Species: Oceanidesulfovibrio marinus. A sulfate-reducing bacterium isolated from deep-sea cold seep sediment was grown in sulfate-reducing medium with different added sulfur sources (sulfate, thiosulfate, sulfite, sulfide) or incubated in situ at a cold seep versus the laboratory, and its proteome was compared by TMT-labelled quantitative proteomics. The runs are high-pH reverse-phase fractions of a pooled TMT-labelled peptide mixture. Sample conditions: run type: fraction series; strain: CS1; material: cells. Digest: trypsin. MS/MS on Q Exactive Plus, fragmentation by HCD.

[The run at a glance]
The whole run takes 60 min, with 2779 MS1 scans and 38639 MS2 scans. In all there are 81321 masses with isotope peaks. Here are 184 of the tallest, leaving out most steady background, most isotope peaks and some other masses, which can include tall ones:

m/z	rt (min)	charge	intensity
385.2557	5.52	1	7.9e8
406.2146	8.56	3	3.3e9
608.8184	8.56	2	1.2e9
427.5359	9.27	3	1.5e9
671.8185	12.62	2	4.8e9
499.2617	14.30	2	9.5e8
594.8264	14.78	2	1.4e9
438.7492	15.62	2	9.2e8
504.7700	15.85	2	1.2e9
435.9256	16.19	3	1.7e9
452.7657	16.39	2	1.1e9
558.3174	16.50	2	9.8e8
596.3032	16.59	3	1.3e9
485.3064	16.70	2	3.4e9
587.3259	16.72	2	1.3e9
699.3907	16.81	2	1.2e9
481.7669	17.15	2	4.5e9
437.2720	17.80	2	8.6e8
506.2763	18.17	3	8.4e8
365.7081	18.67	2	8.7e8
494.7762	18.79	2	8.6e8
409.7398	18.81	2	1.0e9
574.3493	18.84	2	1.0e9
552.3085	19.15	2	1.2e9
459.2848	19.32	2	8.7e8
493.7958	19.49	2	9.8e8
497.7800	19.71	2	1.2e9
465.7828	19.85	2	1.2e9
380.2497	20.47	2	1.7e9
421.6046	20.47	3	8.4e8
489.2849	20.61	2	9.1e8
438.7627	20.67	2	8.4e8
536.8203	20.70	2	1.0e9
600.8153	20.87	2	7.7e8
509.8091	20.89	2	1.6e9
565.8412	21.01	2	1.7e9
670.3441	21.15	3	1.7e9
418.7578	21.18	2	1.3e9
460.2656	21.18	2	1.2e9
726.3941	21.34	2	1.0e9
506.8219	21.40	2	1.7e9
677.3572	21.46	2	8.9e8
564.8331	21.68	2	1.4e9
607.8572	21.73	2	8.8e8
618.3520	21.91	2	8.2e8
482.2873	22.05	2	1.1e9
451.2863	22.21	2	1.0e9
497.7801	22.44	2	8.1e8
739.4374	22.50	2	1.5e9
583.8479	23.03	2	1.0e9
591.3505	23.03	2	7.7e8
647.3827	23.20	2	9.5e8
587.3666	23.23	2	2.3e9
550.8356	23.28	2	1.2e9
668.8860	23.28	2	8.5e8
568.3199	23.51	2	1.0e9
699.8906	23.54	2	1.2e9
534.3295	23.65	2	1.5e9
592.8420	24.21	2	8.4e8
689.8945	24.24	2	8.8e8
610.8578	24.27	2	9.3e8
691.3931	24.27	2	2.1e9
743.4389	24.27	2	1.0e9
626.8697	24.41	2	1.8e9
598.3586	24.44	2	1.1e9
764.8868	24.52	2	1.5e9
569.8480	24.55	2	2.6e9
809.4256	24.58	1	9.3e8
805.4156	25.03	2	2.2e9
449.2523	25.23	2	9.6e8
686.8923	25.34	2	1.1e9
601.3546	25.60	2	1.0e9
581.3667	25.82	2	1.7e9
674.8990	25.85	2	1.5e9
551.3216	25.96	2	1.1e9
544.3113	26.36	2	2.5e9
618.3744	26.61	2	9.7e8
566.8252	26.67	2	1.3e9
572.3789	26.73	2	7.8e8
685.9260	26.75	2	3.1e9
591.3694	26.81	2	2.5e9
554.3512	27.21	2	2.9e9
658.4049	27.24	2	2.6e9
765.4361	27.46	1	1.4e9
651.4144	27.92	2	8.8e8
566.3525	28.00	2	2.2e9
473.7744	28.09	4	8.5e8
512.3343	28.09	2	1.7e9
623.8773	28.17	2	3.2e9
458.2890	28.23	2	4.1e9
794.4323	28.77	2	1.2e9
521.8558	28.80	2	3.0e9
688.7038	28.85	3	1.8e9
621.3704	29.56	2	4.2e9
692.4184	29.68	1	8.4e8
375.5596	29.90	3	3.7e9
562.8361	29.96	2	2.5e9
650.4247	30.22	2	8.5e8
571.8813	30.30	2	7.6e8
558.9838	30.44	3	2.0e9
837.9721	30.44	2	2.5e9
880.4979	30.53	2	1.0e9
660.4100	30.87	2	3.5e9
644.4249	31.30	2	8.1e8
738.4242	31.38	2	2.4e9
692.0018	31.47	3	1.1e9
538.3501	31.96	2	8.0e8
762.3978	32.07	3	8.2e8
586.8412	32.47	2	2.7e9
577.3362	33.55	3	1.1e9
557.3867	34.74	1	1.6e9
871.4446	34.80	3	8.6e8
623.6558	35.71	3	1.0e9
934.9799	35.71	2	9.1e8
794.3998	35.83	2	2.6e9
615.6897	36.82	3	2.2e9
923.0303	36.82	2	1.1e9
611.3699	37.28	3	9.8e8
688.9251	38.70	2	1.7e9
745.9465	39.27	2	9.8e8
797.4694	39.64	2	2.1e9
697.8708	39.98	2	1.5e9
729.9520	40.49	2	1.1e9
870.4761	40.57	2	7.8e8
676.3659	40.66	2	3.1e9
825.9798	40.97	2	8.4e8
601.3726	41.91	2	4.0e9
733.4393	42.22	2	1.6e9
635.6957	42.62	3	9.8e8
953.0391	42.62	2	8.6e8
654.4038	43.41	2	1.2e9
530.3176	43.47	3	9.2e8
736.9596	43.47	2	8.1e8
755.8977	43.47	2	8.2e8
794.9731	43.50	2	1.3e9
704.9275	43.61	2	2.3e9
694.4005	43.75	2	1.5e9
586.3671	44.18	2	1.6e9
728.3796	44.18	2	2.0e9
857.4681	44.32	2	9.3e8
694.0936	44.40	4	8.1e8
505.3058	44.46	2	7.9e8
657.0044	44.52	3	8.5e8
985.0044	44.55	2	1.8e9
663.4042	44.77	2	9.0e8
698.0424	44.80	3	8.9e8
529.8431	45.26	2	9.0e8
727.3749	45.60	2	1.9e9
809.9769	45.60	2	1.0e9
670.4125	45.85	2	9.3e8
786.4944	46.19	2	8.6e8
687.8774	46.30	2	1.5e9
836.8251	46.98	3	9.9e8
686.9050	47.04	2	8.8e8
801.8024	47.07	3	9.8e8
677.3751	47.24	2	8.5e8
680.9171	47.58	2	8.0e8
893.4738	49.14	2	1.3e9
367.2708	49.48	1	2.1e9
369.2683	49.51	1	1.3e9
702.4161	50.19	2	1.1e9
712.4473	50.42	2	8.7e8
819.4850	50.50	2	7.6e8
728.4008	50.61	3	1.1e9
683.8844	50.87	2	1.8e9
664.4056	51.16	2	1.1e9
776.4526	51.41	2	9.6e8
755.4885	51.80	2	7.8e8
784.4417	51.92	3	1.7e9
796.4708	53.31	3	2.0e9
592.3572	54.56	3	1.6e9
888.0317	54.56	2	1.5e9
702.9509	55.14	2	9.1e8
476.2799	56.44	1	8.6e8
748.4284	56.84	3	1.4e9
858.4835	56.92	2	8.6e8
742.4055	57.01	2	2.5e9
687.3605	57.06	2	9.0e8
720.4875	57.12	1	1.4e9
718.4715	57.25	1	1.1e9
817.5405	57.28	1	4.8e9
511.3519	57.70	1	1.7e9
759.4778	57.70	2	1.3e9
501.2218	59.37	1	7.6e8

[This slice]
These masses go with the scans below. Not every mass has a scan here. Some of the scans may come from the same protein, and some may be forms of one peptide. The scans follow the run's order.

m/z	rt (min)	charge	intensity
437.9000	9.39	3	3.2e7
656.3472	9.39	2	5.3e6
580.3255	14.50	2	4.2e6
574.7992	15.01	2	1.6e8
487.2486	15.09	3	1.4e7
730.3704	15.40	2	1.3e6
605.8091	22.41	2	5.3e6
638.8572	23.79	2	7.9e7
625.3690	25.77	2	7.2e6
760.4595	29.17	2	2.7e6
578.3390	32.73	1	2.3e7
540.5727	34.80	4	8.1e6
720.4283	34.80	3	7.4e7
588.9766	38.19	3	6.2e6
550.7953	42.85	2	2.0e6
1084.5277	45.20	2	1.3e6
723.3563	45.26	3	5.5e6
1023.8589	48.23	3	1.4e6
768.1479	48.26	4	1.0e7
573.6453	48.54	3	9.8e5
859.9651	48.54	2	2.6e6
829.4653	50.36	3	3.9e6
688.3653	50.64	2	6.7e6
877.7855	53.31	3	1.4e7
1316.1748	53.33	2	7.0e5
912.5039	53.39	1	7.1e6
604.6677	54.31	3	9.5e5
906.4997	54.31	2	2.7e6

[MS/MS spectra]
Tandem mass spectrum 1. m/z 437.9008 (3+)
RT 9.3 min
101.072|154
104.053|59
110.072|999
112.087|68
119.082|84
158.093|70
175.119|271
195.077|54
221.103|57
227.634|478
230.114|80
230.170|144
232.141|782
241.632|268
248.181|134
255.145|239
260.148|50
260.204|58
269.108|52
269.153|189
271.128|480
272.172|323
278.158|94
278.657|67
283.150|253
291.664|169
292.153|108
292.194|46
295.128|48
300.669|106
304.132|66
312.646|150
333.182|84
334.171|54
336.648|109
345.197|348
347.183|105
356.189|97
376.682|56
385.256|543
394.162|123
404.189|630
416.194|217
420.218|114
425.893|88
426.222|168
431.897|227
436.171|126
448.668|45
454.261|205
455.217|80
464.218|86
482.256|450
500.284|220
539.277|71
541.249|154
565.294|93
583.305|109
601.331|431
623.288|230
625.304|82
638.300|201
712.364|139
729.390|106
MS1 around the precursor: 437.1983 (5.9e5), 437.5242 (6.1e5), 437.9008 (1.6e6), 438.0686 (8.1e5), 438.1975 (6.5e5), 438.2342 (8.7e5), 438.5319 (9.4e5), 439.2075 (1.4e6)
Top hit: (tmt)-DHTQTDIPR
Confidence: 0.99
Annotated peaks: 175.12 is y1, 272.17 is y2, 385.26 is y3, 500.28 is y4, 601.33 is y5, 729.39 is y6, 345.20 is b1, 482.26 is b2, 241.63 is b2²⁺, 583.31 is b3, 292.15 is b3²⁺, 356.19 is b4²⁺, 464.22 is b6²⁺, 158.09 is y1-NH3, 255.15 is y2-NH3, 712.36 is y6-NH3, 565.29 is b3-H2O, 283.15 is b3-H2O²⁺, 347.18 is b4-H2O²⁺, 455.22 is b6-H2O²⁺, 454.26 is a2, 431.90 is precursor-H2O³⁺, 230.11 is int(TQ), 101.07 is Imm-Q, 110.07 is Imm-H, 112.09 is Imm-R-NH3, 230.17 is intact tag

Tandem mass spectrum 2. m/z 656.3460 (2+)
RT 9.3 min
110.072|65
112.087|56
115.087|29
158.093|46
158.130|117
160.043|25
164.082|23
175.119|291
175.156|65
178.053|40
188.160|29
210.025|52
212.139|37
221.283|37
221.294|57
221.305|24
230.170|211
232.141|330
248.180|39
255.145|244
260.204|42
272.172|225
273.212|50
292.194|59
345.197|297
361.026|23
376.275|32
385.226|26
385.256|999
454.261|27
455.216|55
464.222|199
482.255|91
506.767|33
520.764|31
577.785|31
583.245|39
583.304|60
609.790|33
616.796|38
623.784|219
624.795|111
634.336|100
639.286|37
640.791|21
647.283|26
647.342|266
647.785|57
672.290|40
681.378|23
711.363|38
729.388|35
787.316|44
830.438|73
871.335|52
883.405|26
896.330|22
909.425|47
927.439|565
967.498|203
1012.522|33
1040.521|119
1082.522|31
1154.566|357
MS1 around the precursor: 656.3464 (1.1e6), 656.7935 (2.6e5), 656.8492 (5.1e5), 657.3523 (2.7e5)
The same neutral mass as scan 1, in a different charge state and at about the same time. Shared peaks include that scan's b1, b2, b3, b6²⁺, y1, y2, y3 and y6.
Top hit: (tmt)-DHTQTDIPR
Confidence: 0.99
Annotated peaks: 175.12 is y1, 272.17 is y2, 385.26 is y3, 729.39 is y6, 830.44 is y7, 967.50 is y8, 345.20 is b1, 482.26 is b2, 583.30 is b3, 711.36 is b4, 927.44 is b6, 464.22 is b6²⁺, 1040.52 is b7, 520.76 is b7²⁺, 158.09 is y1-NH3, 255.15 is y2-NH3, 909.43 is b6-H2O, 455.22 is b6-H2O²⁺, 454.26 is a2, 1012.52 is a7, 647.34 is precursor-H2O²⁺, 110.07 is Imm-H, 112.09 is Imm-R-NH3, 230.17 is intact tag

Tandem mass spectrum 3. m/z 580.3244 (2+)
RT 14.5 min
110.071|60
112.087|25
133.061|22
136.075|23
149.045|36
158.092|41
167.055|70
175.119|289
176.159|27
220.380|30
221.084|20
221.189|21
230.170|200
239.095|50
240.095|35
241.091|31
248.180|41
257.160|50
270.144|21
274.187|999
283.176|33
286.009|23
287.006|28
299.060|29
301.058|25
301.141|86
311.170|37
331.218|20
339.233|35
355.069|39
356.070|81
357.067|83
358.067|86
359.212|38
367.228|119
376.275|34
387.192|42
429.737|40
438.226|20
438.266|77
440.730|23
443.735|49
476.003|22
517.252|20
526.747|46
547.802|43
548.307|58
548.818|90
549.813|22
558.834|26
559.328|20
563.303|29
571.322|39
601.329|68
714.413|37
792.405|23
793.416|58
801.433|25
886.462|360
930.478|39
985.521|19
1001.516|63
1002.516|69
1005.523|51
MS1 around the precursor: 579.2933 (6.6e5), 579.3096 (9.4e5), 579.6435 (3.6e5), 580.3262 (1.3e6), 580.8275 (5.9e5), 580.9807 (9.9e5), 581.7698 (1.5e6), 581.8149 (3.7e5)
Top hit: (tmt)-HAYIGDVR
Confidence: 0.98
Annotated peaks: 175.12 is y1, 274.19 is y2, 793.42 is y7, 367.23 is b1, 438.27 is b2, 601.33 is b3, 714.41 is b4, 886.46 is b6, 443.74 is b6²⁺, 985.52 is b7, 158.09 is y1-NH3, 257.16 is y2-NH3, 339.23 is a1, 571.32 is precursor-H2O²⁺, 110.07 is Imm-H, 112.09 is Imm-R-NH3, 136.08 is Imm-Y, 230.17 is intact tag

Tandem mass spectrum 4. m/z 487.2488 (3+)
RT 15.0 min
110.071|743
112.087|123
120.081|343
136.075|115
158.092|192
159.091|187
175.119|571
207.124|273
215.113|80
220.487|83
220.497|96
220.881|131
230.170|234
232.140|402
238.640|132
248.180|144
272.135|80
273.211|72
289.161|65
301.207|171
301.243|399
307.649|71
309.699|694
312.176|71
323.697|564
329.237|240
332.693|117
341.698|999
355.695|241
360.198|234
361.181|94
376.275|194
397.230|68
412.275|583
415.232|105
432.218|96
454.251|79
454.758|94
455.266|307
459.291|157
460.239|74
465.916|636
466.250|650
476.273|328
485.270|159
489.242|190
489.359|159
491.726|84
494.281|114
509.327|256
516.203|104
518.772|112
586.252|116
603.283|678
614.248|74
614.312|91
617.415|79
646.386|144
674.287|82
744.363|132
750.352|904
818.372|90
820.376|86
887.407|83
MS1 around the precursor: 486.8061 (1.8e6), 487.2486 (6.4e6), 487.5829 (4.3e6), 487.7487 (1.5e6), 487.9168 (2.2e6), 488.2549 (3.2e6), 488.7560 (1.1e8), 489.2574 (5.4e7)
Top hit: (tmt)-VM(ox)PHFNEANR
Confidence: 0.99
Annotated peaks: 175.12 is y1, 289.16 is y2, 360.20 is y3, 489.24 is y4, 603.28 is y5, 750.35 is y6, 887.41 is y7, 329.24 is b1, 476.27 is b2, 355.70 is b4²⁺, 158.09 is y1-NH3, 272.14 is y2-NH3, 586.25 is y5-NH3, 412.28 is b2-CH4SO, 509.33 is b3-CH4SO, 646.39 is b4-CH4SO, 301.24 is a1, 465.92 is precursor-CH4SO³⁺, 110.07 is Imm-H, 112.09 is Imm-R-NH3, 120.08 is Imm-F, 230.17 is intact tag, 466.25 is precursor-CH4SO³⁺ M+1

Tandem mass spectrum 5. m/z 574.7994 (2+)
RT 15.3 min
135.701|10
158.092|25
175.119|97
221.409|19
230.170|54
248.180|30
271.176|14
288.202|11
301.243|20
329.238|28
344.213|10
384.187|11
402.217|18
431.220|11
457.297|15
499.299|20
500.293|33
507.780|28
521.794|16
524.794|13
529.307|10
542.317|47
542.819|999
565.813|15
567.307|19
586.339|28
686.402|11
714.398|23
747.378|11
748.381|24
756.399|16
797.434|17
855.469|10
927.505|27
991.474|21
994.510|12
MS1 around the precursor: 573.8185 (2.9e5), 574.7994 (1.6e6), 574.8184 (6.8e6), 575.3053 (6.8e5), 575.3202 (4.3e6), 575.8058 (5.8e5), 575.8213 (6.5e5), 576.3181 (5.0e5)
Top hit: (tmt)-GDFAQPER
Confidence: 0.90
Annotated peaks: 175.12 is y1, 747.38 is y6, 402.22 is b2, 748.38 is b5, 158.09 is y1-NH3, 384.19 is y3-NH3, 230.17 is intact tag

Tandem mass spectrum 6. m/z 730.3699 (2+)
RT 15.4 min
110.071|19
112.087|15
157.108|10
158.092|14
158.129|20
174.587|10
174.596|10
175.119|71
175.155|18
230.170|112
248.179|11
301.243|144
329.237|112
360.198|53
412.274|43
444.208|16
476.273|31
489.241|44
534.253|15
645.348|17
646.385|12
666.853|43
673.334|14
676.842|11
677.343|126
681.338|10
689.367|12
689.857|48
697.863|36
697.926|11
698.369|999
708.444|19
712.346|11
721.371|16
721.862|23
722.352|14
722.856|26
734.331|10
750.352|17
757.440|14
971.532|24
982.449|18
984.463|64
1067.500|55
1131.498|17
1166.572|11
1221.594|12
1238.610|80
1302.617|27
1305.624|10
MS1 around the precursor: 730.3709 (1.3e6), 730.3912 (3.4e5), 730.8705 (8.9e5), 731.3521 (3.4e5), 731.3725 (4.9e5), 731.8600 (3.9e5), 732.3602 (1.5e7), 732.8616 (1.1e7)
The same neutral mass as scan 4, at another charge and at about the same time. Recurring here: that scan's b1, b2, y1, y3, y4 and y6.
Top hit: (tmt)-VM(ox)PHFNEANR
Confidence: 0.99
Annotated peaks: 175.12 is y1, 360.20 is y3, 489.24 is y4, 750.35 is y6, 444.21 is y7²⁺, 984.46 is y8, 1131.50 is y9, 329.24 is b1, 476.27 is b2, 157.11 is y1-H2O, 158.09 is y1-NH3, 1067.50 is y9-CH4SO, 412.27 is b2-CH4SO, 646.39 is b4-CH4SO, 301.24 is a1, 698.37 is precursor-CH4SO²⁺, 721.86 is precursor-NH3²⁺, 110.07 is Imm-H, 112.09 is Imm-R-NH3, 230.17 is intact tag

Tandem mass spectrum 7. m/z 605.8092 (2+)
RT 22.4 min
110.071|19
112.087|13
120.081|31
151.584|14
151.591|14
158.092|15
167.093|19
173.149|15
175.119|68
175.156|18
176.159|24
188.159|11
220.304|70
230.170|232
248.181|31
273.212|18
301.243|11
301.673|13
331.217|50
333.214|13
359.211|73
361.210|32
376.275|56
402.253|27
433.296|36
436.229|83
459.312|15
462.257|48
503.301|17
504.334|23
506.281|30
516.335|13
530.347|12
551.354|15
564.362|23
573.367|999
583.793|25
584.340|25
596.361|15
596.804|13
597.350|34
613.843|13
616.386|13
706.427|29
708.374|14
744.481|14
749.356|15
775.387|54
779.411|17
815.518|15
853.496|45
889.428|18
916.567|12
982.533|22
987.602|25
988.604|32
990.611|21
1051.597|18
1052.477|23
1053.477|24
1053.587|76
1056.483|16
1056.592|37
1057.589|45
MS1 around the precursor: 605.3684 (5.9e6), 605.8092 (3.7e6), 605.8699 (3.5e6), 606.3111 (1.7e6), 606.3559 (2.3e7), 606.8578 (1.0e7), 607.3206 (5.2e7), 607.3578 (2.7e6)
Top hit: (tmt)-MTPTDNFR
Confidence: 0.90
Annotated peaks: 175.12 is y1, 436.23 is y3, 749.36 is y6, 361.21 is b1, 462.26 is b2, 775.39 is b5, 889.43 is b6, 158.09 is y1-NH3, 333.21 is a1, 596.80 is precursor-H2O²⁺, 112.09 is Imm-R-NH3, 120.08 is Imm-F, 230.17 is intact tag
Probably mixed in: (tmt)-EFTTAGK(tmt) (2+), giving 376.28 is y1, 433.30 is y2, 504.33 is y3, 506.28 is b2, 706.43 is y5, 708.37 is b4, 779.41 is b5, 853.50 is y6

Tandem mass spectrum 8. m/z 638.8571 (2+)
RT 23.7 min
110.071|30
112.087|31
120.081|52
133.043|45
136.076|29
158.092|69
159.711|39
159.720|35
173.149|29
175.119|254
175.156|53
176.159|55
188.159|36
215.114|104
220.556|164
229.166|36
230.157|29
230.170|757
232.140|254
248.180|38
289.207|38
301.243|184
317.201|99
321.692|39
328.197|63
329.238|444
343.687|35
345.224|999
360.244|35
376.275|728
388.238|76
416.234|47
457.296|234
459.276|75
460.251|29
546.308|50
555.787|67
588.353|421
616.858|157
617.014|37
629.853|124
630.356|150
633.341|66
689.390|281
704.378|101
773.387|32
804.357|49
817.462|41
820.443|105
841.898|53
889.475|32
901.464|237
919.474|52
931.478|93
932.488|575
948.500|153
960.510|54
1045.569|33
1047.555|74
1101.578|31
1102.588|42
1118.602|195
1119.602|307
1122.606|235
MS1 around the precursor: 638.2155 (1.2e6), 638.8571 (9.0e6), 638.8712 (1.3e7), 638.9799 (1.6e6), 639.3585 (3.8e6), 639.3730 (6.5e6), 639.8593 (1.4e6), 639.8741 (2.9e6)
Top hit: (tmt)-SAASSALDIGR
Confidence: 0.99
Annotated peaks: 175.12 is y1, 232.14 is y2, 345.22 is y3, 460.25 is y4, 889.48 is y9, 960.51 is y10, 317.20 is b1, 388.24 is b2, 459.28 is b3, 546.31 is b4, 633.34 is b5, 704.38 is b6, 817.46 is b7, 932.49 is b8, 1045.57 is b9, 1102.59 is b10, 158.09 is y1-NH3, 215.11 is y2-NH3, 328.20 is y3-NH3, 289.21 is a1, 360.24 is a2, 629.85 is precursor-H2O²⁺, 112.09 is Imm-R-NH3, 230.17 is intact tag, 630.36 is precursor-H2O²⁺ M+1

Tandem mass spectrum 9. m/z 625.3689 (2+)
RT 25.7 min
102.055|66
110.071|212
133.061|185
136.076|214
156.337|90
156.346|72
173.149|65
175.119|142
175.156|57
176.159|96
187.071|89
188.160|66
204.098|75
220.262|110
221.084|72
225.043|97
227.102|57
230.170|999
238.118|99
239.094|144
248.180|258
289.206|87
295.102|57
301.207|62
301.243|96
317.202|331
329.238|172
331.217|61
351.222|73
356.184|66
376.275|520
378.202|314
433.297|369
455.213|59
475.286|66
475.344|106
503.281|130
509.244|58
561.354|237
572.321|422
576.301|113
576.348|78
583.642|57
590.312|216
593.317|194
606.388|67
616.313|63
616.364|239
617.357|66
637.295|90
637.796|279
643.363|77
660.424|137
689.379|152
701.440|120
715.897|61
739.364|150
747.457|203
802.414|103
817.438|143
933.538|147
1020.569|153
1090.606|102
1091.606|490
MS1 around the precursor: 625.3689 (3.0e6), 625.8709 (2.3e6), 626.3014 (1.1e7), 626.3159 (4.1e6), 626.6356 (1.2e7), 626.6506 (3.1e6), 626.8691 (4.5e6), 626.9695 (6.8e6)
Top hit: (tmt)-SWSVQGK(tmt)
Confidence: 0.99
Annotated peaks: 376.28 is y1, 433.30 is y2, 561.35 is y3, 660.42 is y4, 747.46 is y5, 933.54 is y6, 317.20 is b1, 503.28 is b2, 590.31 is b3, 689.38 is b4, 817.44 is b5, 289.21 is a1, 475.29 is a2, 616.36 is precursor-H2O²⁺, 230.17 is intact tag

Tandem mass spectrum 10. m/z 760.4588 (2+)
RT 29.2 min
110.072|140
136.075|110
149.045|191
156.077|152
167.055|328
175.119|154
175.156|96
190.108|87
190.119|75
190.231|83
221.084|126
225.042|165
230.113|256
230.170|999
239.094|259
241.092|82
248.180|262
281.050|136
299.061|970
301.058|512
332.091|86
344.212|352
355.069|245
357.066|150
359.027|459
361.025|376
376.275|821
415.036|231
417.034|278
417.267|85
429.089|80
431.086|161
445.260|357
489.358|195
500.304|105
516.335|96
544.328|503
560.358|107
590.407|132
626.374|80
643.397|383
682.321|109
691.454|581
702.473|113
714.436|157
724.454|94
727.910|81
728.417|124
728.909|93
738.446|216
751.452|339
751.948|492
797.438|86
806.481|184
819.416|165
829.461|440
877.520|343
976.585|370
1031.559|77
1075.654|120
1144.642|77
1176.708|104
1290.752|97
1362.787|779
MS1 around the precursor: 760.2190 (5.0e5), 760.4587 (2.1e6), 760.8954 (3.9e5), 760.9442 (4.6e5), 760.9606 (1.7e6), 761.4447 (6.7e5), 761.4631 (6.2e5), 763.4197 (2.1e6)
Top hit: (tmt)-NTVVADTTLK(tmt)
Confidence: 0.99
Annotated peaks: 376.28 is y1, 489.36 is y2, 590.41 is y3, 691.45 is y4, 806.48 is y5, 877.52 is y6, 976.59 is y7, 1075.65 is y8, 1176.71 is y9, 344.21 is b1, 445.26 is b2, 544.33 is b3, 643.40 is b4, 714.44 is b5, 829.46 is b6, 1031.56 is b8, 1144.64 is b9, 626.37 is b4-NH3, 417.27 is a2, 516.34 is a3, 751.45 is precursor-H2O²⁺, 751.95 is precursor-NH3²⁺, 230.17 is intact tag

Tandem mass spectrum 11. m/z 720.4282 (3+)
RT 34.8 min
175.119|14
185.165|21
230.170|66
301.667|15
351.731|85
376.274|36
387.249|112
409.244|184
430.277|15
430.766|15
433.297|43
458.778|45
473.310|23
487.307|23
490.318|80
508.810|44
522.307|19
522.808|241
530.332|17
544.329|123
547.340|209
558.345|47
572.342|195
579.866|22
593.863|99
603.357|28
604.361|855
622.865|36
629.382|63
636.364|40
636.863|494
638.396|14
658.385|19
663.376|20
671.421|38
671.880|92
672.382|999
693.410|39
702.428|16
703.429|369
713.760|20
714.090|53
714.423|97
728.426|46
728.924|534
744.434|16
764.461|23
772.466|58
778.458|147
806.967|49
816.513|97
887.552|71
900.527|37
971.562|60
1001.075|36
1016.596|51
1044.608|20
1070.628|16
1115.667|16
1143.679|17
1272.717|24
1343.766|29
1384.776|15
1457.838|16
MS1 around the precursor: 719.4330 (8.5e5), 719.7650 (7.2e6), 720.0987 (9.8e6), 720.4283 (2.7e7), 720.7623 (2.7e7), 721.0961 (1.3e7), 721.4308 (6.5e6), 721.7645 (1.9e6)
Top hit: (tmt)-K(tmt)DDVQVEALVGGGGK(tmt)
Confidence: 0.99
Annotated peaks: 376.27 is y1, 433.30 is y2, 490.32 is y3, 547.34 is y4, 604.36 is y5, 703.43 is y6, 816.51 is y7, 887.55 is y8, 1016.60 is y9, 1115.67 is y10, 351.73 is b2²⁺, 409.24 is b3²⁺, 458.78 is b4²⁺, 1044.61 is b5, 522.81 is b5²⁺, 1143.68 is b6, 572.34 is b6²⁺, 1272.72 is b7, 636.86 is b7²⁺, 1343.77 is b8, 672.38 is b8²⁺, 728.92 is b9²⁺, 778.46 is b10²⁺, 806.97 is b11²⁺, 663.38 is b8-H2O²⁺, 714.42 is precursor-H2O³⁺, 230.17 is intact tag

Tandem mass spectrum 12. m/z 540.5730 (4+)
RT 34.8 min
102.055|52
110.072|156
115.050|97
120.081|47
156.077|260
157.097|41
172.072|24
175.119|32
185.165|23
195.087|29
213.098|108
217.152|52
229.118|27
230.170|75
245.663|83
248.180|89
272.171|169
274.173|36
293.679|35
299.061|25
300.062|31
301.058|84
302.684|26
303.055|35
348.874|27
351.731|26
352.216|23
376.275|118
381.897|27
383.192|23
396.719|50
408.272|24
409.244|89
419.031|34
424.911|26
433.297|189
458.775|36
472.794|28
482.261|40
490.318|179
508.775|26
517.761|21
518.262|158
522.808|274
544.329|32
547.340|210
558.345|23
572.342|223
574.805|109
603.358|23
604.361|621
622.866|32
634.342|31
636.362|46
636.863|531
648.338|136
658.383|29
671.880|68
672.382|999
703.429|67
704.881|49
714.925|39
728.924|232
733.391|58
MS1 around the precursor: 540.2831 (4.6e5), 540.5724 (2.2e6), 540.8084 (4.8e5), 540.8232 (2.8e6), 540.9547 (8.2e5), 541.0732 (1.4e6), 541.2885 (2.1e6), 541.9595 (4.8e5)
Same neutral mass as scan 11, in a different charge state and at about the same time. Recurring here: scan 11's b8²⁺, b9²⁺, y1, y2, y3, y4, y5 and y6.
Top hit: (tmt)-K(tmt)DDVQVEALVGGGGK(tmt)
Confidence: 0.99
Annotated peaks: 376.28 is y1, 433.30 is y2, 217.15 is y2²⁺, 490.32 is y3, 245.66 is y3²⁺, 547.34 is y4, 274.17 is y4²⁺, 604.36 is y5, 302.68 is y5²⁺, 703.43 is y6, 352.22 is y6²⁺, 351.73 is b2²⁺, 409.24 is b3²⁺, 458.78 is b4²⁺, 522.81 is b5²⁺, 572.34 is b6²⁺, 636.86 is b7²⁺, 672.38 is b8²⁺, 728.92 is b9²⁺, 115.05 is int(GG), 157.10 is int(VG), 172.07 is int(GGG), 229.12 is int(VE), 102.06 is Imm-E, 230.17 is intact tag

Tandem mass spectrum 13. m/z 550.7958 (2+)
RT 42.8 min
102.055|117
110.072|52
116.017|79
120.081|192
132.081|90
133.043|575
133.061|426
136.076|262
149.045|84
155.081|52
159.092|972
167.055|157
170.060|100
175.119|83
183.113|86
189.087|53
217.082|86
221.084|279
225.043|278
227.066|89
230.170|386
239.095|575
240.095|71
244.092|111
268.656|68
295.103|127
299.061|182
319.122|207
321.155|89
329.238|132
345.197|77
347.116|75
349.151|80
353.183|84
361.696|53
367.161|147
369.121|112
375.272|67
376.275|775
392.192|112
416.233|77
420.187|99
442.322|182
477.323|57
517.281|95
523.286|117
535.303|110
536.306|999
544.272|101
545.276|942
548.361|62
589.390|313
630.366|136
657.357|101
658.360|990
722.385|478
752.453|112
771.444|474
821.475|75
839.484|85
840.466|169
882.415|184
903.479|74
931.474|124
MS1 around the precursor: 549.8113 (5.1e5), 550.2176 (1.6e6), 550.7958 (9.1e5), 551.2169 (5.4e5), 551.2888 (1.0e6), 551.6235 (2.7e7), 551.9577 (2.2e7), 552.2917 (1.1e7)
Top hit: (tmt)-VLFYSEN
Confidence: 0.70
Annotated peaks: 133.06 is y1, 329.24 is b1, 442.32 is b2, 589.39 is b3, 752.45 is b4, 839.48 is b5, 244.09 is y2-H2O, 821.48 is b5-H2O, 102.06 is Imm-E, 120.08 is Imm-F, 136.08 is Imm-Y, 230.17 is intact tag

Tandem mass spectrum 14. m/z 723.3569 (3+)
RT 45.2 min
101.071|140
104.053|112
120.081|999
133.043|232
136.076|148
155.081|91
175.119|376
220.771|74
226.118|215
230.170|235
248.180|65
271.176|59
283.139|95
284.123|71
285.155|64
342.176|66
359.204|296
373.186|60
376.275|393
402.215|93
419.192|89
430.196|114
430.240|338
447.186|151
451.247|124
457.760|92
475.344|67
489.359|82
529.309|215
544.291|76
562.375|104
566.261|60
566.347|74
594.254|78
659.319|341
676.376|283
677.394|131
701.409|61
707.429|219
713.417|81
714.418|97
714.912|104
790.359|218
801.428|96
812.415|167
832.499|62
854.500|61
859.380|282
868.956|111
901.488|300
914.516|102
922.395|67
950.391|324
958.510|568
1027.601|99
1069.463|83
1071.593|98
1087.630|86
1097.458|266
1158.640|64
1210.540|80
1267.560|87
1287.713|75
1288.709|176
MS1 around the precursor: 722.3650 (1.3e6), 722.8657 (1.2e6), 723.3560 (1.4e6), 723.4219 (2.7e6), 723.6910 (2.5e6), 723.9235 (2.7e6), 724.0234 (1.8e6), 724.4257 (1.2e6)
Top hit: (tmt)-QADDMC(cam)FIGPQFVAPSR
Confidence: 0.99
Annotated peaks: 175.12 is y1, 359.20 is y3, 430.24 is y4, 529.31 is y5, 676.38 is y6, 901.49 is y8, 451.25 is y8²⁺, 958.51 is y9, 1071.59 is y10, 544.29 is b3, 659.32 is b4, 790.36 is b5, 950.39 is b6, 1097.46 is b7, 1210.54 is b8, 1267.56 is b9, 342.18 is y3-NH3, 922.40 is a6, 1069.46 is a7, 155.08 is int(GP), 226.12 is int(PQ), 283.14 is int(GPQ), 373.19 is int(PQF), 101.07 is Imm-Q, 104.05 is Imm-M, 120.08 is Imm-F, 133.04 is Imm-C(cam), 230.17 is intact tag
Probably mixed in: (tmt)-ETVQNILMLR (2+), giving 801.43 is b5, 914.52 is b6, 1027.60 is b7, 1087.63 is y9, 1158.64 is b8

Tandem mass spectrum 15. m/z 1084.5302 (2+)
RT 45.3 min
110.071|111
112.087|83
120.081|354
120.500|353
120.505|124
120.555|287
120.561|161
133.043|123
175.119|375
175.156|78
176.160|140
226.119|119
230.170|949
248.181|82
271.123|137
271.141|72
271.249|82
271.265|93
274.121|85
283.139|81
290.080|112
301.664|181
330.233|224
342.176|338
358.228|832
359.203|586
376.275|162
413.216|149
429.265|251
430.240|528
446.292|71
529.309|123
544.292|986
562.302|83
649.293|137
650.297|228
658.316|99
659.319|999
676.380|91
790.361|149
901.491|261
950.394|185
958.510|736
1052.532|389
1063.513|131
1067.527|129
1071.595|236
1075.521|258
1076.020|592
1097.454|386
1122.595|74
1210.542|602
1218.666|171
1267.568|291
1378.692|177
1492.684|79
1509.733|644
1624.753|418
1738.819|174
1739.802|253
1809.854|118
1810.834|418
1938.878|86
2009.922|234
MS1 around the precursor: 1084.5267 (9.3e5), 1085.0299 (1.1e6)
The same neutral mass as scan 14, at another charge and at about the same time. Recurring here: that scan's y1, y3, y4, y5, y6, y8, y9 and y10.
Top hit: (tmt)-QADDMC(cam)FIGPQFVAPSR
Confidence: 0.99
Annotated peaks: 175.12 is y1, 359.20 is y3, 430.24 is y4, 529.31 is y5, 676.38 is y6, 901.49 is y8, 958.51 is y9, 1071.60 is y10, 1218.67 is y11, 1378.69 is y12, 1509.73 is y13, 1624.75 is y14, 1739.80 is y15, 1810.83 is y16, 358.23 is b1, 429.27 is b2, 544.29 is b3, 659.32 is b4, 790.36 is b5, 950.39 is b6, 1097.45 is b7, 1210.54 is b8, 1267.57 is b9, 1492.68 is b11, 1738.82 is b13, 1809.85 is b14, 342.18 is y3-NH3, 413.22 is y4-NH3, 330.23 is a1, 1075.52 is precursor-H2O²⁺, 1076.02 is precursor-NH3²⁺, 226.12 is int(PQ), 283.14 is int(GPQ), 112.09 is Imm-R-NH3, 120.08 is Imm-F, 133.04 is Imm-C(cam), 230.17 is intact tag

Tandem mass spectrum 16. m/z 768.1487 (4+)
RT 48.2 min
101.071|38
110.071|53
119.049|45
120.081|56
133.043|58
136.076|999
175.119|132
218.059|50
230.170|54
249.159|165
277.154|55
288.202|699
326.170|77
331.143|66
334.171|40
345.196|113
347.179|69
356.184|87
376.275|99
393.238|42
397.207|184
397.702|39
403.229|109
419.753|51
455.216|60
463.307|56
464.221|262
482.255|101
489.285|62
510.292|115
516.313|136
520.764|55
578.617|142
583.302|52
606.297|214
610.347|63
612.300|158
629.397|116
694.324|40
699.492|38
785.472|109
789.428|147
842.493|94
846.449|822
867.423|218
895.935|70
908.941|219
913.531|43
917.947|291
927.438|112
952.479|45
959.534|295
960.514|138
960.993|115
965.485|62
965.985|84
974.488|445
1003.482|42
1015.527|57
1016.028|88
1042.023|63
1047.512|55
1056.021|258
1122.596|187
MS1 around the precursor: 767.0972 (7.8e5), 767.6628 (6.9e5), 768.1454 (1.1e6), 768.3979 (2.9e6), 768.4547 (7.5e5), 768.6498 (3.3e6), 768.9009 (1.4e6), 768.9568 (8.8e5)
Against scan 1, this peptide measures about 1757.89 Da heavier. Shared peaks include that scan's b1, b2, b3, b4²⁺, b6²⁺ and y1.
Top hit: (tmt)-DHTQTDIPRPNNDTLYIGC(cam)LLDLR
Confidence: 0.99
Annotated peaks: 175.12 is y1, 288.20 is y2, 403.23 is y3, 516.31 is y4, 629.40 is y5, 789.43 is y6, 846.45 is y7, 959.53 is y8, 1122.60 is y9, 1015.53 is y17²⁺, 345.20 is b1, 482.26 is b2, 583.30 is b3, 356.18 is b4²⁺, 927.44 is b6, 464.22 is b6²⁺, 520.76 is b7²⁺, 867.42 is b13²⁺, 578.62 is b13³⁺, 917.95 is b14²⁺, 612.30 is b14³⁺, 974.49 is b15²⁺, 1056.02 is b16²⁺, 347.18 is b4-H2O²⁺, 397.70 is b5-H2O²⁺, 455.22 is b6-H2O²⁺, 908.94 is b14-H2O²⁺, 965.49 is b15-H2O²⁺, 1047.51 is b16-NH3²⁺, 218.06 is int(GC(cam)), 249.16 is int(LY-CO), 277.15 is int(LY), 326.17 is int(DIP), 331.14 is int(IGC(cam)), 694.32 is int(PRPNND), 101.07 is Imm-Q, 110.07 is Imm-H, 133.04 is Imm-C(cam), 136.08 is Imm-Y, 230.17 is intact tag, 965.99 is b15-H2O²⁺ M+1, 1016.03 is y17²⁺ M+1

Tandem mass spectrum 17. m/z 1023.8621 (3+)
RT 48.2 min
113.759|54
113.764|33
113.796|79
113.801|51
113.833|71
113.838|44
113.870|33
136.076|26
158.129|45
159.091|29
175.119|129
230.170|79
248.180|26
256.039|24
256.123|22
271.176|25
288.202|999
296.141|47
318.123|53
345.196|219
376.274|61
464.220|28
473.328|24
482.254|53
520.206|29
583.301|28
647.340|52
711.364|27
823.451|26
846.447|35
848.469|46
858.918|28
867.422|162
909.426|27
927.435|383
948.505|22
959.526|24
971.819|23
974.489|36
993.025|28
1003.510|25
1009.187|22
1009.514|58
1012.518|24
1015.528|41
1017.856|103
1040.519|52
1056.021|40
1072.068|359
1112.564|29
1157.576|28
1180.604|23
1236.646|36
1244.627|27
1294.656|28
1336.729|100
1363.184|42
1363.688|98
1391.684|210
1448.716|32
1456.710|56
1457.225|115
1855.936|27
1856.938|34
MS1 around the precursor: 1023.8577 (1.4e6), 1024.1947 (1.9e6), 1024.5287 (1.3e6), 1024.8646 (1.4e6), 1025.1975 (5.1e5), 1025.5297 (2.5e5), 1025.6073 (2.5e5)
Same neutral mass as scan 16, at another charge and at about the same time. Recurring here: scan 16's b13²⁺, b15²⁺, b16²⁺, y1, y2, y7, y8 and y17²⁺.
Top hit: (tmt)-DHTQTDIPRPNNDTLYIGC(cam)LLDLR
Confidence: 0.99
Annotated peaks: 175.12 is y1, 288.20 is y2, 846.45 is y7, 959.53 is y8, 1336.73 is y11, 1015.53 is y17²⁺, 1072.07 is y18²⁺, 1294.66 is y22²⁺, 1363.18 is y23²⁺, 345.20 is b1, 482.25 is b2, 583.30 is b3, 711.36 is b4, 927.44 is b6, 464.22 is b6²⁺, 1040.52 is b7, 647.34 is b9²⁺, 867.42 is b13²⁺, 974.49 is b15²⁺, 1056.02 is b16²⁺, 1112.56 is b17²⁺, 1391.68 is b22²⁺, 271.18 is y2-NH3, 909.43 is b6-H2O, 1012.52 is a7, 1017.86 is precursor-H2O³⁺, 136.08 is Imm-Y, 230.17 is intact tag, 1363.69 is y23²⁺ M+1

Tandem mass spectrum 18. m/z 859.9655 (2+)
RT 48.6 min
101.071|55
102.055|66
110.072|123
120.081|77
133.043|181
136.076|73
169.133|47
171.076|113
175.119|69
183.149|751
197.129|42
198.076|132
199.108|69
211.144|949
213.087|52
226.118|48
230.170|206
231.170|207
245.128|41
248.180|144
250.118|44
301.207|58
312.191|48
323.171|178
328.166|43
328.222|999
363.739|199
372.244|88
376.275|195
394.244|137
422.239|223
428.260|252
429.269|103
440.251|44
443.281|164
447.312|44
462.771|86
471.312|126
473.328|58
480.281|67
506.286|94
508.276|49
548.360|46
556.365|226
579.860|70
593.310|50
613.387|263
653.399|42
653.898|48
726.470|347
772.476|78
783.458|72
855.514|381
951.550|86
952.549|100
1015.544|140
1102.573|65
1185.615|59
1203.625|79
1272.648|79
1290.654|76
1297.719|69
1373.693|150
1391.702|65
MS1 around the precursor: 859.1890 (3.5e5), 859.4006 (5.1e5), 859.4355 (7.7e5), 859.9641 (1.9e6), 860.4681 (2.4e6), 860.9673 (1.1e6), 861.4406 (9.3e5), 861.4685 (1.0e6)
Top hit: (tmt)-AAALGLEC(cam)STSTPLV
Confidence: 0.99
Annotated peaks: 231.17 is y2, 328.22 is y3, 429.27 is y4, 301.21 is b1, 372.24 is b2, 443.28 is b3, 556.37 is b4, 613.39 is b5, 726.47 is b6, 855.51 is b7, 1015.54 is b8, 1102.57 is b9, 1203.63 is b10, 1290.65 is b11, 1391.70 is b12, 1185.62 is b10-H2O, 1272.65 is b11-H2O, 1373.69 is b12-H2O, 312.19 is int(TPL), 102.06 is Imm-E, 133.04 is Imm-C(cam), 230.17 is intact tag

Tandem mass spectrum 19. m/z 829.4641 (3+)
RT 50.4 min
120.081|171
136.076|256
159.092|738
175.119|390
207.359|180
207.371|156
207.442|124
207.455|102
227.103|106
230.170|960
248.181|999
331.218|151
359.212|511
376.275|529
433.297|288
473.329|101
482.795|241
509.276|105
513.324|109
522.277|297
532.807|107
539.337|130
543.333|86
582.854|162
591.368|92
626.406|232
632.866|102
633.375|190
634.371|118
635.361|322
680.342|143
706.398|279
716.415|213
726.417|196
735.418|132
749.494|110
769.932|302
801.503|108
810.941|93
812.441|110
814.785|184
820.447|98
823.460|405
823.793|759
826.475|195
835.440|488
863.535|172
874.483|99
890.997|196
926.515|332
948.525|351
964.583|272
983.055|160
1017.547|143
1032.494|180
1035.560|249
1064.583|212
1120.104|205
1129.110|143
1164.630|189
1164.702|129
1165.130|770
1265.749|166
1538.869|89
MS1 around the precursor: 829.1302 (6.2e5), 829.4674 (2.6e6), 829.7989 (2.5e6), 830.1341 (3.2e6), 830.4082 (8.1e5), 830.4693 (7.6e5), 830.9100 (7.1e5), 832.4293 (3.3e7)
Top hit: no reliable match

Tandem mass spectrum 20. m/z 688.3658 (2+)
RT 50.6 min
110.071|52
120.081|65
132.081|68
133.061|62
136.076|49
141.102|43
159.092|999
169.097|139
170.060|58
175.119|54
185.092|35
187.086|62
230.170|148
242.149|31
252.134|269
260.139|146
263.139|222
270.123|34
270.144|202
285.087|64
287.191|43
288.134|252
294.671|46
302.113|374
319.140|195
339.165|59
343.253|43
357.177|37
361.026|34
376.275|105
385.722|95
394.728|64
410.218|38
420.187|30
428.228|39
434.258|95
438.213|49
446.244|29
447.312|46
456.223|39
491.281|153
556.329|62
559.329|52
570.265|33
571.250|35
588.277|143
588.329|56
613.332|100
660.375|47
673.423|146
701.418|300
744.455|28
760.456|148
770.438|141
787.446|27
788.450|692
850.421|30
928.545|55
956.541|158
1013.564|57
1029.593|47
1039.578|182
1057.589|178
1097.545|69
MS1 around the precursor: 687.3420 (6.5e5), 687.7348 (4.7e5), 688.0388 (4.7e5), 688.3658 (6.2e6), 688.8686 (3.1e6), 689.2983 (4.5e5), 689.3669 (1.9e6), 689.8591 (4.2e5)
Top hit: (tmt)-GFGPLSPATWN
Confidence: 0.99
Annotated peaks: 133.06 is y1, 319.14 is y2, 420.19 is y3, 588.28 is y5, 287.19 is b1, 434.26 is b2, 491.28 is b3, 588.33 is b4, 701.42 is b5, 788.45 is b6, 956.54 is b8, 1057.59 is b9, 302.11 is y2-NH3, 570.27 is y5-H2O, 571.25 is y5-NH3, 770.44 is b6-H2O, 1039.58 is b9-H2O, 673.42 is a5, 760.46 is a6, 928.55 is a8, 1029.59 is a9, 141.10 is int(PA-CO), 169.10 is int(PA), 185.09 is int(SP), 252.13 is int(PAT-H2O), 260.14 is int(TW-CO), 270.12 is int(TW-H2O), 270.14 is int(PAT), 288.13 is int(TW), 357.18 is int(SPAT), 456.22 is int(PATW), 120.08 is Imm-F, 159.09 is Imm-W, 230.17 is intact tag

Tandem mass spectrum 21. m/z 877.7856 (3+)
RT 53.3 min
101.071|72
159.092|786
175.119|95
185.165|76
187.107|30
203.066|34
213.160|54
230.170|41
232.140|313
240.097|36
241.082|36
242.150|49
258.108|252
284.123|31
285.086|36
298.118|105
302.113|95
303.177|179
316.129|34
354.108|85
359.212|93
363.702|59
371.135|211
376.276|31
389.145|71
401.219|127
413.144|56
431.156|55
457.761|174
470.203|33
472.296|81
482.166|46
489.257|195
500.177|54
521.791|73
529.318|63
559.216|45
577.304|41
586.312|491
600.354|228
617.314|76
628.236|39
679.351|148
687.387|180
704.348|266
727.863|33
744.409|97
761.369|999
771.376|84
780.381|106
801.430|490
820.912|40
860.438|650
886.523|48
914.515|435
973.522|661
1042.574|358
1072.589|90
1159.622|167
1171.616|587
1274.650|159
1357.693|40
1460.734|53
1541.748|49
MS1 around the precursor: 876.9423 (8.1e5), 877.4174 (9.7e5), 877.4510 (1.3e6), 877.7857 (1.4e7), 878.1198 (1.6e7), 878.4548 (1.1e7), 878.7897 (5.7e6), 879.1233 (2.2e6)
Top hit: (tmt)-ELGASGGLQEWDSVIVGSQWAGR
Confidence: 0.99
Annotated peaks: 175.12 is y1, 232.14 is y2, 303.18 is y3, 489.26 is y4, 617.31 is y5, 704.35 is y6, 761.37 is y7, 860.44 is y8, 973.52 is y9, 1072.59 is y10, 1159.62 is y11, 1274.65 is y12, 1460.73 is y13, 359.21 is b1, 472.30 is b2, 529.32 is b3, 600.35 is b4, 687.39 is b5, 744.41 is b6, 801.43 is b7, 914.52 is b8, 1042.57 is b9, 1171.62 is b10, 1357.69 is b11, 1541.75 is b13-H2O, 886.52 is a8, 185.17 is int(VI-CO), 187.11 is int(SV), 203.07 is int(DS), 213.16 is int(VI), 240.10 is int(QE-H2O), 242.15 is int(LQ), 258.11 is int(QE), 298.12 is int(EW-H2O), 302.11 is int(WD), 316.13 is int(EW), 371.14 is int(WDS-H2O), 389.15 is int(WDS), 413.14 is int(EWD-H2O), 431.16 is int(EWD), 559.22 is int(QEWD), 101.07 is Imm-Q, 159.09 is Imm-W, 230.17 is intact tag

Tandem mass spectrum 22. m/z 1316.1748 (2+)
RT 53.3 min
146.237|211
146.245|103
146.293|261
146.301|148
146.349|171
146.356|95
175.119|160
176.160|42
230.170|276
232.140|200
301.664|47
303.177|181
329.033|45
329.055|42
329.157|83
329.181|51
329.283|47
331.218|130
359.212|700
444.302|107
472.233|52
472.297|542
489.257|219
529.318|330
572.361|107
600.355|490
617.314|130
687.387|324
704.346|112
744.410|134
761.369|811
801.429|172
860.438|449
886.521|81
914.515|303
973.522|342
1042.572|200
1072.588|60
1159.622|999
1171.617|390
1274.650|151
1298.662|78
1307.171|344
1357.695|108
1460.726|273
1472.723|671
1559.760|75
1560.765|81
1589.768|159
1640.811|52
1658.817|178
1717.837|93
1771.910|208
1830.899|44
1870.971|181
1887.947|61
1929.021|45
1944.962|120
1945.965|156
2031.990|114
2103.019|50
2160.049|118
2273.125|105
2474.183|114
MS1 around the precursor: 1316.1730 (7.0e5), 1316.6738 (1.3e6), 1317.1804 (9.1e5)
Same neutral mass as scan 21, at another charge and at about the same time. Shared peaks include that scan's y6, y7, y8, y9, y10, y11, y12 and y13.
Top hit: (tmt)-ELGASGGLQEWDSVIVGSQWAGR
Confidence: 0.99
Annotated peaks: 175.12 is y1, 232.14 is y2, 303.18 is y3, 489.26 is y4, 617.31 is y5, 704.35 is y6, 761.37 is y7, 860.44 is y8, 973.52 is y9, 1072.59 is y10, 1159.62 is y11, 1274.65 is y12, 1460.73 is y13, 1589.77 is y14, 1717.84 is y15, 1830.90 is y16, 1887.95 is y17, 1944.96 is y18, 2031.99 is y19, 2103.02 is y20, 2160.05 is y21, 2273.13 is y22, 359.21 is b1, 472.30 is b2, 529.32 is b3, 600.36 is b4, 687.39 is b5, 744.41 is b6, 801.43 is b7, 914.52 is b8, 1042.57 is b9, 1171.62 is b10, 1357.70 is b11, 1472.72 is b12, 1559.76 is b13, 1658.82 is b14, 1771.91 is b15, 1870.97 is b16, 472.23 is y4-NH3, 1640.81 is b14-H2O, 331.22 is a1, 444.30 is a2, 572.36 is a4, 886.52 is a8, 1307.17 is precursor-H2O²⁺, 329.18 is int(LGAS), 230.17 is intact tag, 1560.77 is b13 M+1, 1945.97 is y18 M+1

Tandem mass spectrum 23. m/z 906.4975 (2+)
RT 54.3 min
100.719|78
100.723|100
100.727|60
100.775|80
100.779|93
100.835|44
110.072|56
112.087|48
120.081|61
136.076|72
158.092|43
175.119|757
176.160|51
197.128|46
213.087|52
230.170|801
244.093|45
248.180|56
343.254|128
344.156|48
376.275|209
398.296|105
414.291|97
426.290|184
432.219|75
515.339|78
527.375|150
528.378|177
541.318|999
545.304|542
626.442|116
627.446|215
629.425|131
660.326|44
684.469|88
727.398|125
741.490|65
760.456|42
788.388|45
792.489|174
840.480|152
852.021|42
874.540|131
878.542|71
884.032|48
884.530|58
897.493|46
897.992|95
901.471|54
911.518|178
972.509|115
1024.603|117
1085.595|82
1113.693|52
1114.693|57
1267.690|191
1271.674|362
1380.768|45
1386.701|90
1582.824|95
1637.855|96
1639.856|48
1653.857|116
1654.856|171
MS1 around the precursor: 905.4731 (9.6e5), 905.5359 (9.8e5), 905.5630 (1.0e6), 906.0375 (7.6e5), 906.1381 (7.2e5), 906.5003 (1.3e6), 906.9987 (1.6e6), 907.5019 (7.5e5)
Top hit: (tmt)-PVDWLAIQDIAADR
Confidence: 0.99
Annotated peaks: 175.12 is y1, 432.22 is y4, 545.30 is y5, 660.33 is y6, 788.39 is y7, 901.47 is y8, 972.51 is y9, 1085.60 is y10, 1271.67 is y11, 1386.70 is y12, 426.29 is b2, 541.32 is b3, 727.40 is b4, 840.48 is b5, 911.52 is b6, 1024.60 is b7, 1267.69 is b9, 1380.77 is b10, 158.09 is y1-NH3, 344.16 is y3-NH3, 398.30 is a2, 897.49 is precursor-H2O²⁺, 244.09 is int(QD), 112.09 is Imm-R-NH3, 230.17 is intact tag, 897.99 is precursor-H2O²⁺ M+1

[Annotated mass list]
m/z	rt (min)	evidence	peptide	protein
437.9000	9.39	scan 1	(tmt)-DHTQTDIPR	DUF1214 domain-containing protein (A0ABX6NKZ0)
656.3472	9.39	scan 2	(tmt)-DHTQTDIPR	DUF1214 domain-containing protein (A0ABX6NKZ0)
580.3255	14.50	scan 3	(tmt)-HAYIGDVR	Taurine--pyruvate aminotransferase (A0A6P1ZJ40)
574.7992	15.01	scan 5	(tmt)-GDFAQPER	DUF1214 domain-containing protein (A0ABX6NKZ0)
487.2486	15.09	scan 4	(tmt)-VM(ox)PHFNEANR	DUF1214 domain-containing protein (A0ABX6NKZ0)
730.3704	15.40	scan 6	(tmt)-VM(ox)PHFNEANR	DUF1214 domain-containing protein (A0ABX6NKZ0)
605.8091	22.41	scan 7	(tmt)-MTPTDNFR	Aldehyde ferredoxin oxidoreductase (A0ABX6NFT8)
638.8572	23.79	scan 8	(tmt)-SAASSALDIGR	Biotin--[acetyl-CoA-carboxylase] ligase (A0ABX6NCA9)
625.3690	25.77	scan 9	(tmt)-SWSVQGK(tmt)	Taurine--pyruvate aminotransferase (A0A6P1ZJ40)
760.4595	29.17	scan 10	(tmt)-NTVVADTTLK(tmt)	DUF1214 domain-containing protein (A0ABX6NKZ0)
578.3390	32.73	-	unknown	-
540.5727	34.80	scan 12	(tmt)-K(tmt)DDVQVEALVGGGGK(tmt)	fdhE
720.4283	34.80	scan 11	(tmt)-K(tmt)DDVQVEALVGGGGK(tmt)	fdhE
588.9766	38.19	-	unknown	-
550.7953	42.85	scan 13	(tmt)-VLFYSEN (uncertain)	DUF1214 domain-containing protein (A0ABX6NKZ0), if the peptide is right
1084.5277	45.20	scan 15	(tmt)-QADDMC(cam)FIGPQFVAPSR	Taurine--pyruvate aminotransferase (A0A6P1ZJ40)
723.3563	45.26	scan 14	(tmt)-QADDMC(cam)FIGPQFVAPSR	Taurine--pyruvate aminotransferase (A0A6P1ZJ40)
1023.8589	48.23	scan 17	(tmt)-DHTQTDIPRPNNDTLYIGC(cam)LLDLR	DUF1214 domain-containing protein (A0ABX6NKZ0)
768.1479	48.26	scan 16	(tmt)-DHTQTDIPRPNNDTLYIGC(cam)LLDLR	DUF1214 domain-containing protein (A0ABX6NKZ0)
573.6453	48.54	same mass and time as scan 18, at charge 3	(tmt)-AAALGLEC(cam)STSTPLV	Aldehyde ferredoxin oxidoreductase (A0ABX6NFT8)
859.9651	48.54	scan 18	(tmt)-AAALGLEC(cam)STSTPLV	Aldehyde ferredoxin oxidoreductase (A0ABX6NFT8)
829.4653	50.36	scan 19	unknown	-
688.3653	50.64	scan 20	(tmt)-GFGPLSPATWN	fdhE
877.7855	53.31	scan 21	(tmt)-ELGASGGLQEWDSVIVGSQWAGR	Biotin--[acetyl-CoA-carboxylase] ligase (A0ABX6NCA9)
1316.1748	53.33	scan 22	(tmt)-ELGASGGLQEWDSVIVGSQWAGR	Biotin--[acetyl-CoA-carboxylase] ligase (A0ABX6NCA9)
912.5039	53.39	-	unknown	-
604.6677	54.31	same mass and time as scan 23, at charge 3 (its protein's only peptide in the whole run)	(tmt)-PVDWLAIQDIAADR	HDOD domain-containing protein (A0ABX6NJV6) (rests on one peptide)
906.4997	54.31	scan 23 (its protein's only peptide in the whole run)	(tmt)-PVDWLAIQDIAADR	HDOD domain-containing protein (A0ABX6NJV6) (rests on one peptide)

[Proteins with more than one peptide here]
- Scans 1, 2, 4, 5, 6, 10, 16 and 17: 5 peptides of DUF1214 domain-containing protein (E8L03_07225, A0ABX6NKZ0). These scans cover residues 16-49, 85-92 and 128-137 of its 415 residues. Scan 13 may belong here too.
- Scans 3, 9, 14 and 15: 3 peptides of Taurine--pyruvate aminotransferase (DQK91_07535, A0A6P1ZJ40). These scans cover residues 19-25, 73-89 and 351-358 of its 445 residues.
- Scans 7 and 18: 2 peptides of Aldehyde ferredoxin oxidoreductase (E8L03_11255, A0ABX6NFT8). These scans cover residues 256-263 and 586-600 of its 600 residues.
- Scans 8, 21 and 22: 2 peptides of Biotin--[acetyl-CoA-carboxylase] ligase (E8L03_04530, A0ABX6NCA9). These scans cover residues 74-107 of its 329 residues.
- Scans 11, 12 and 20: 2 peptides of Formate dehydrogenase accessory protein FdhE (fdhE, A0A6P1ZDB5). These scans cover residues 195-209 and 294-304 of its 307 residues.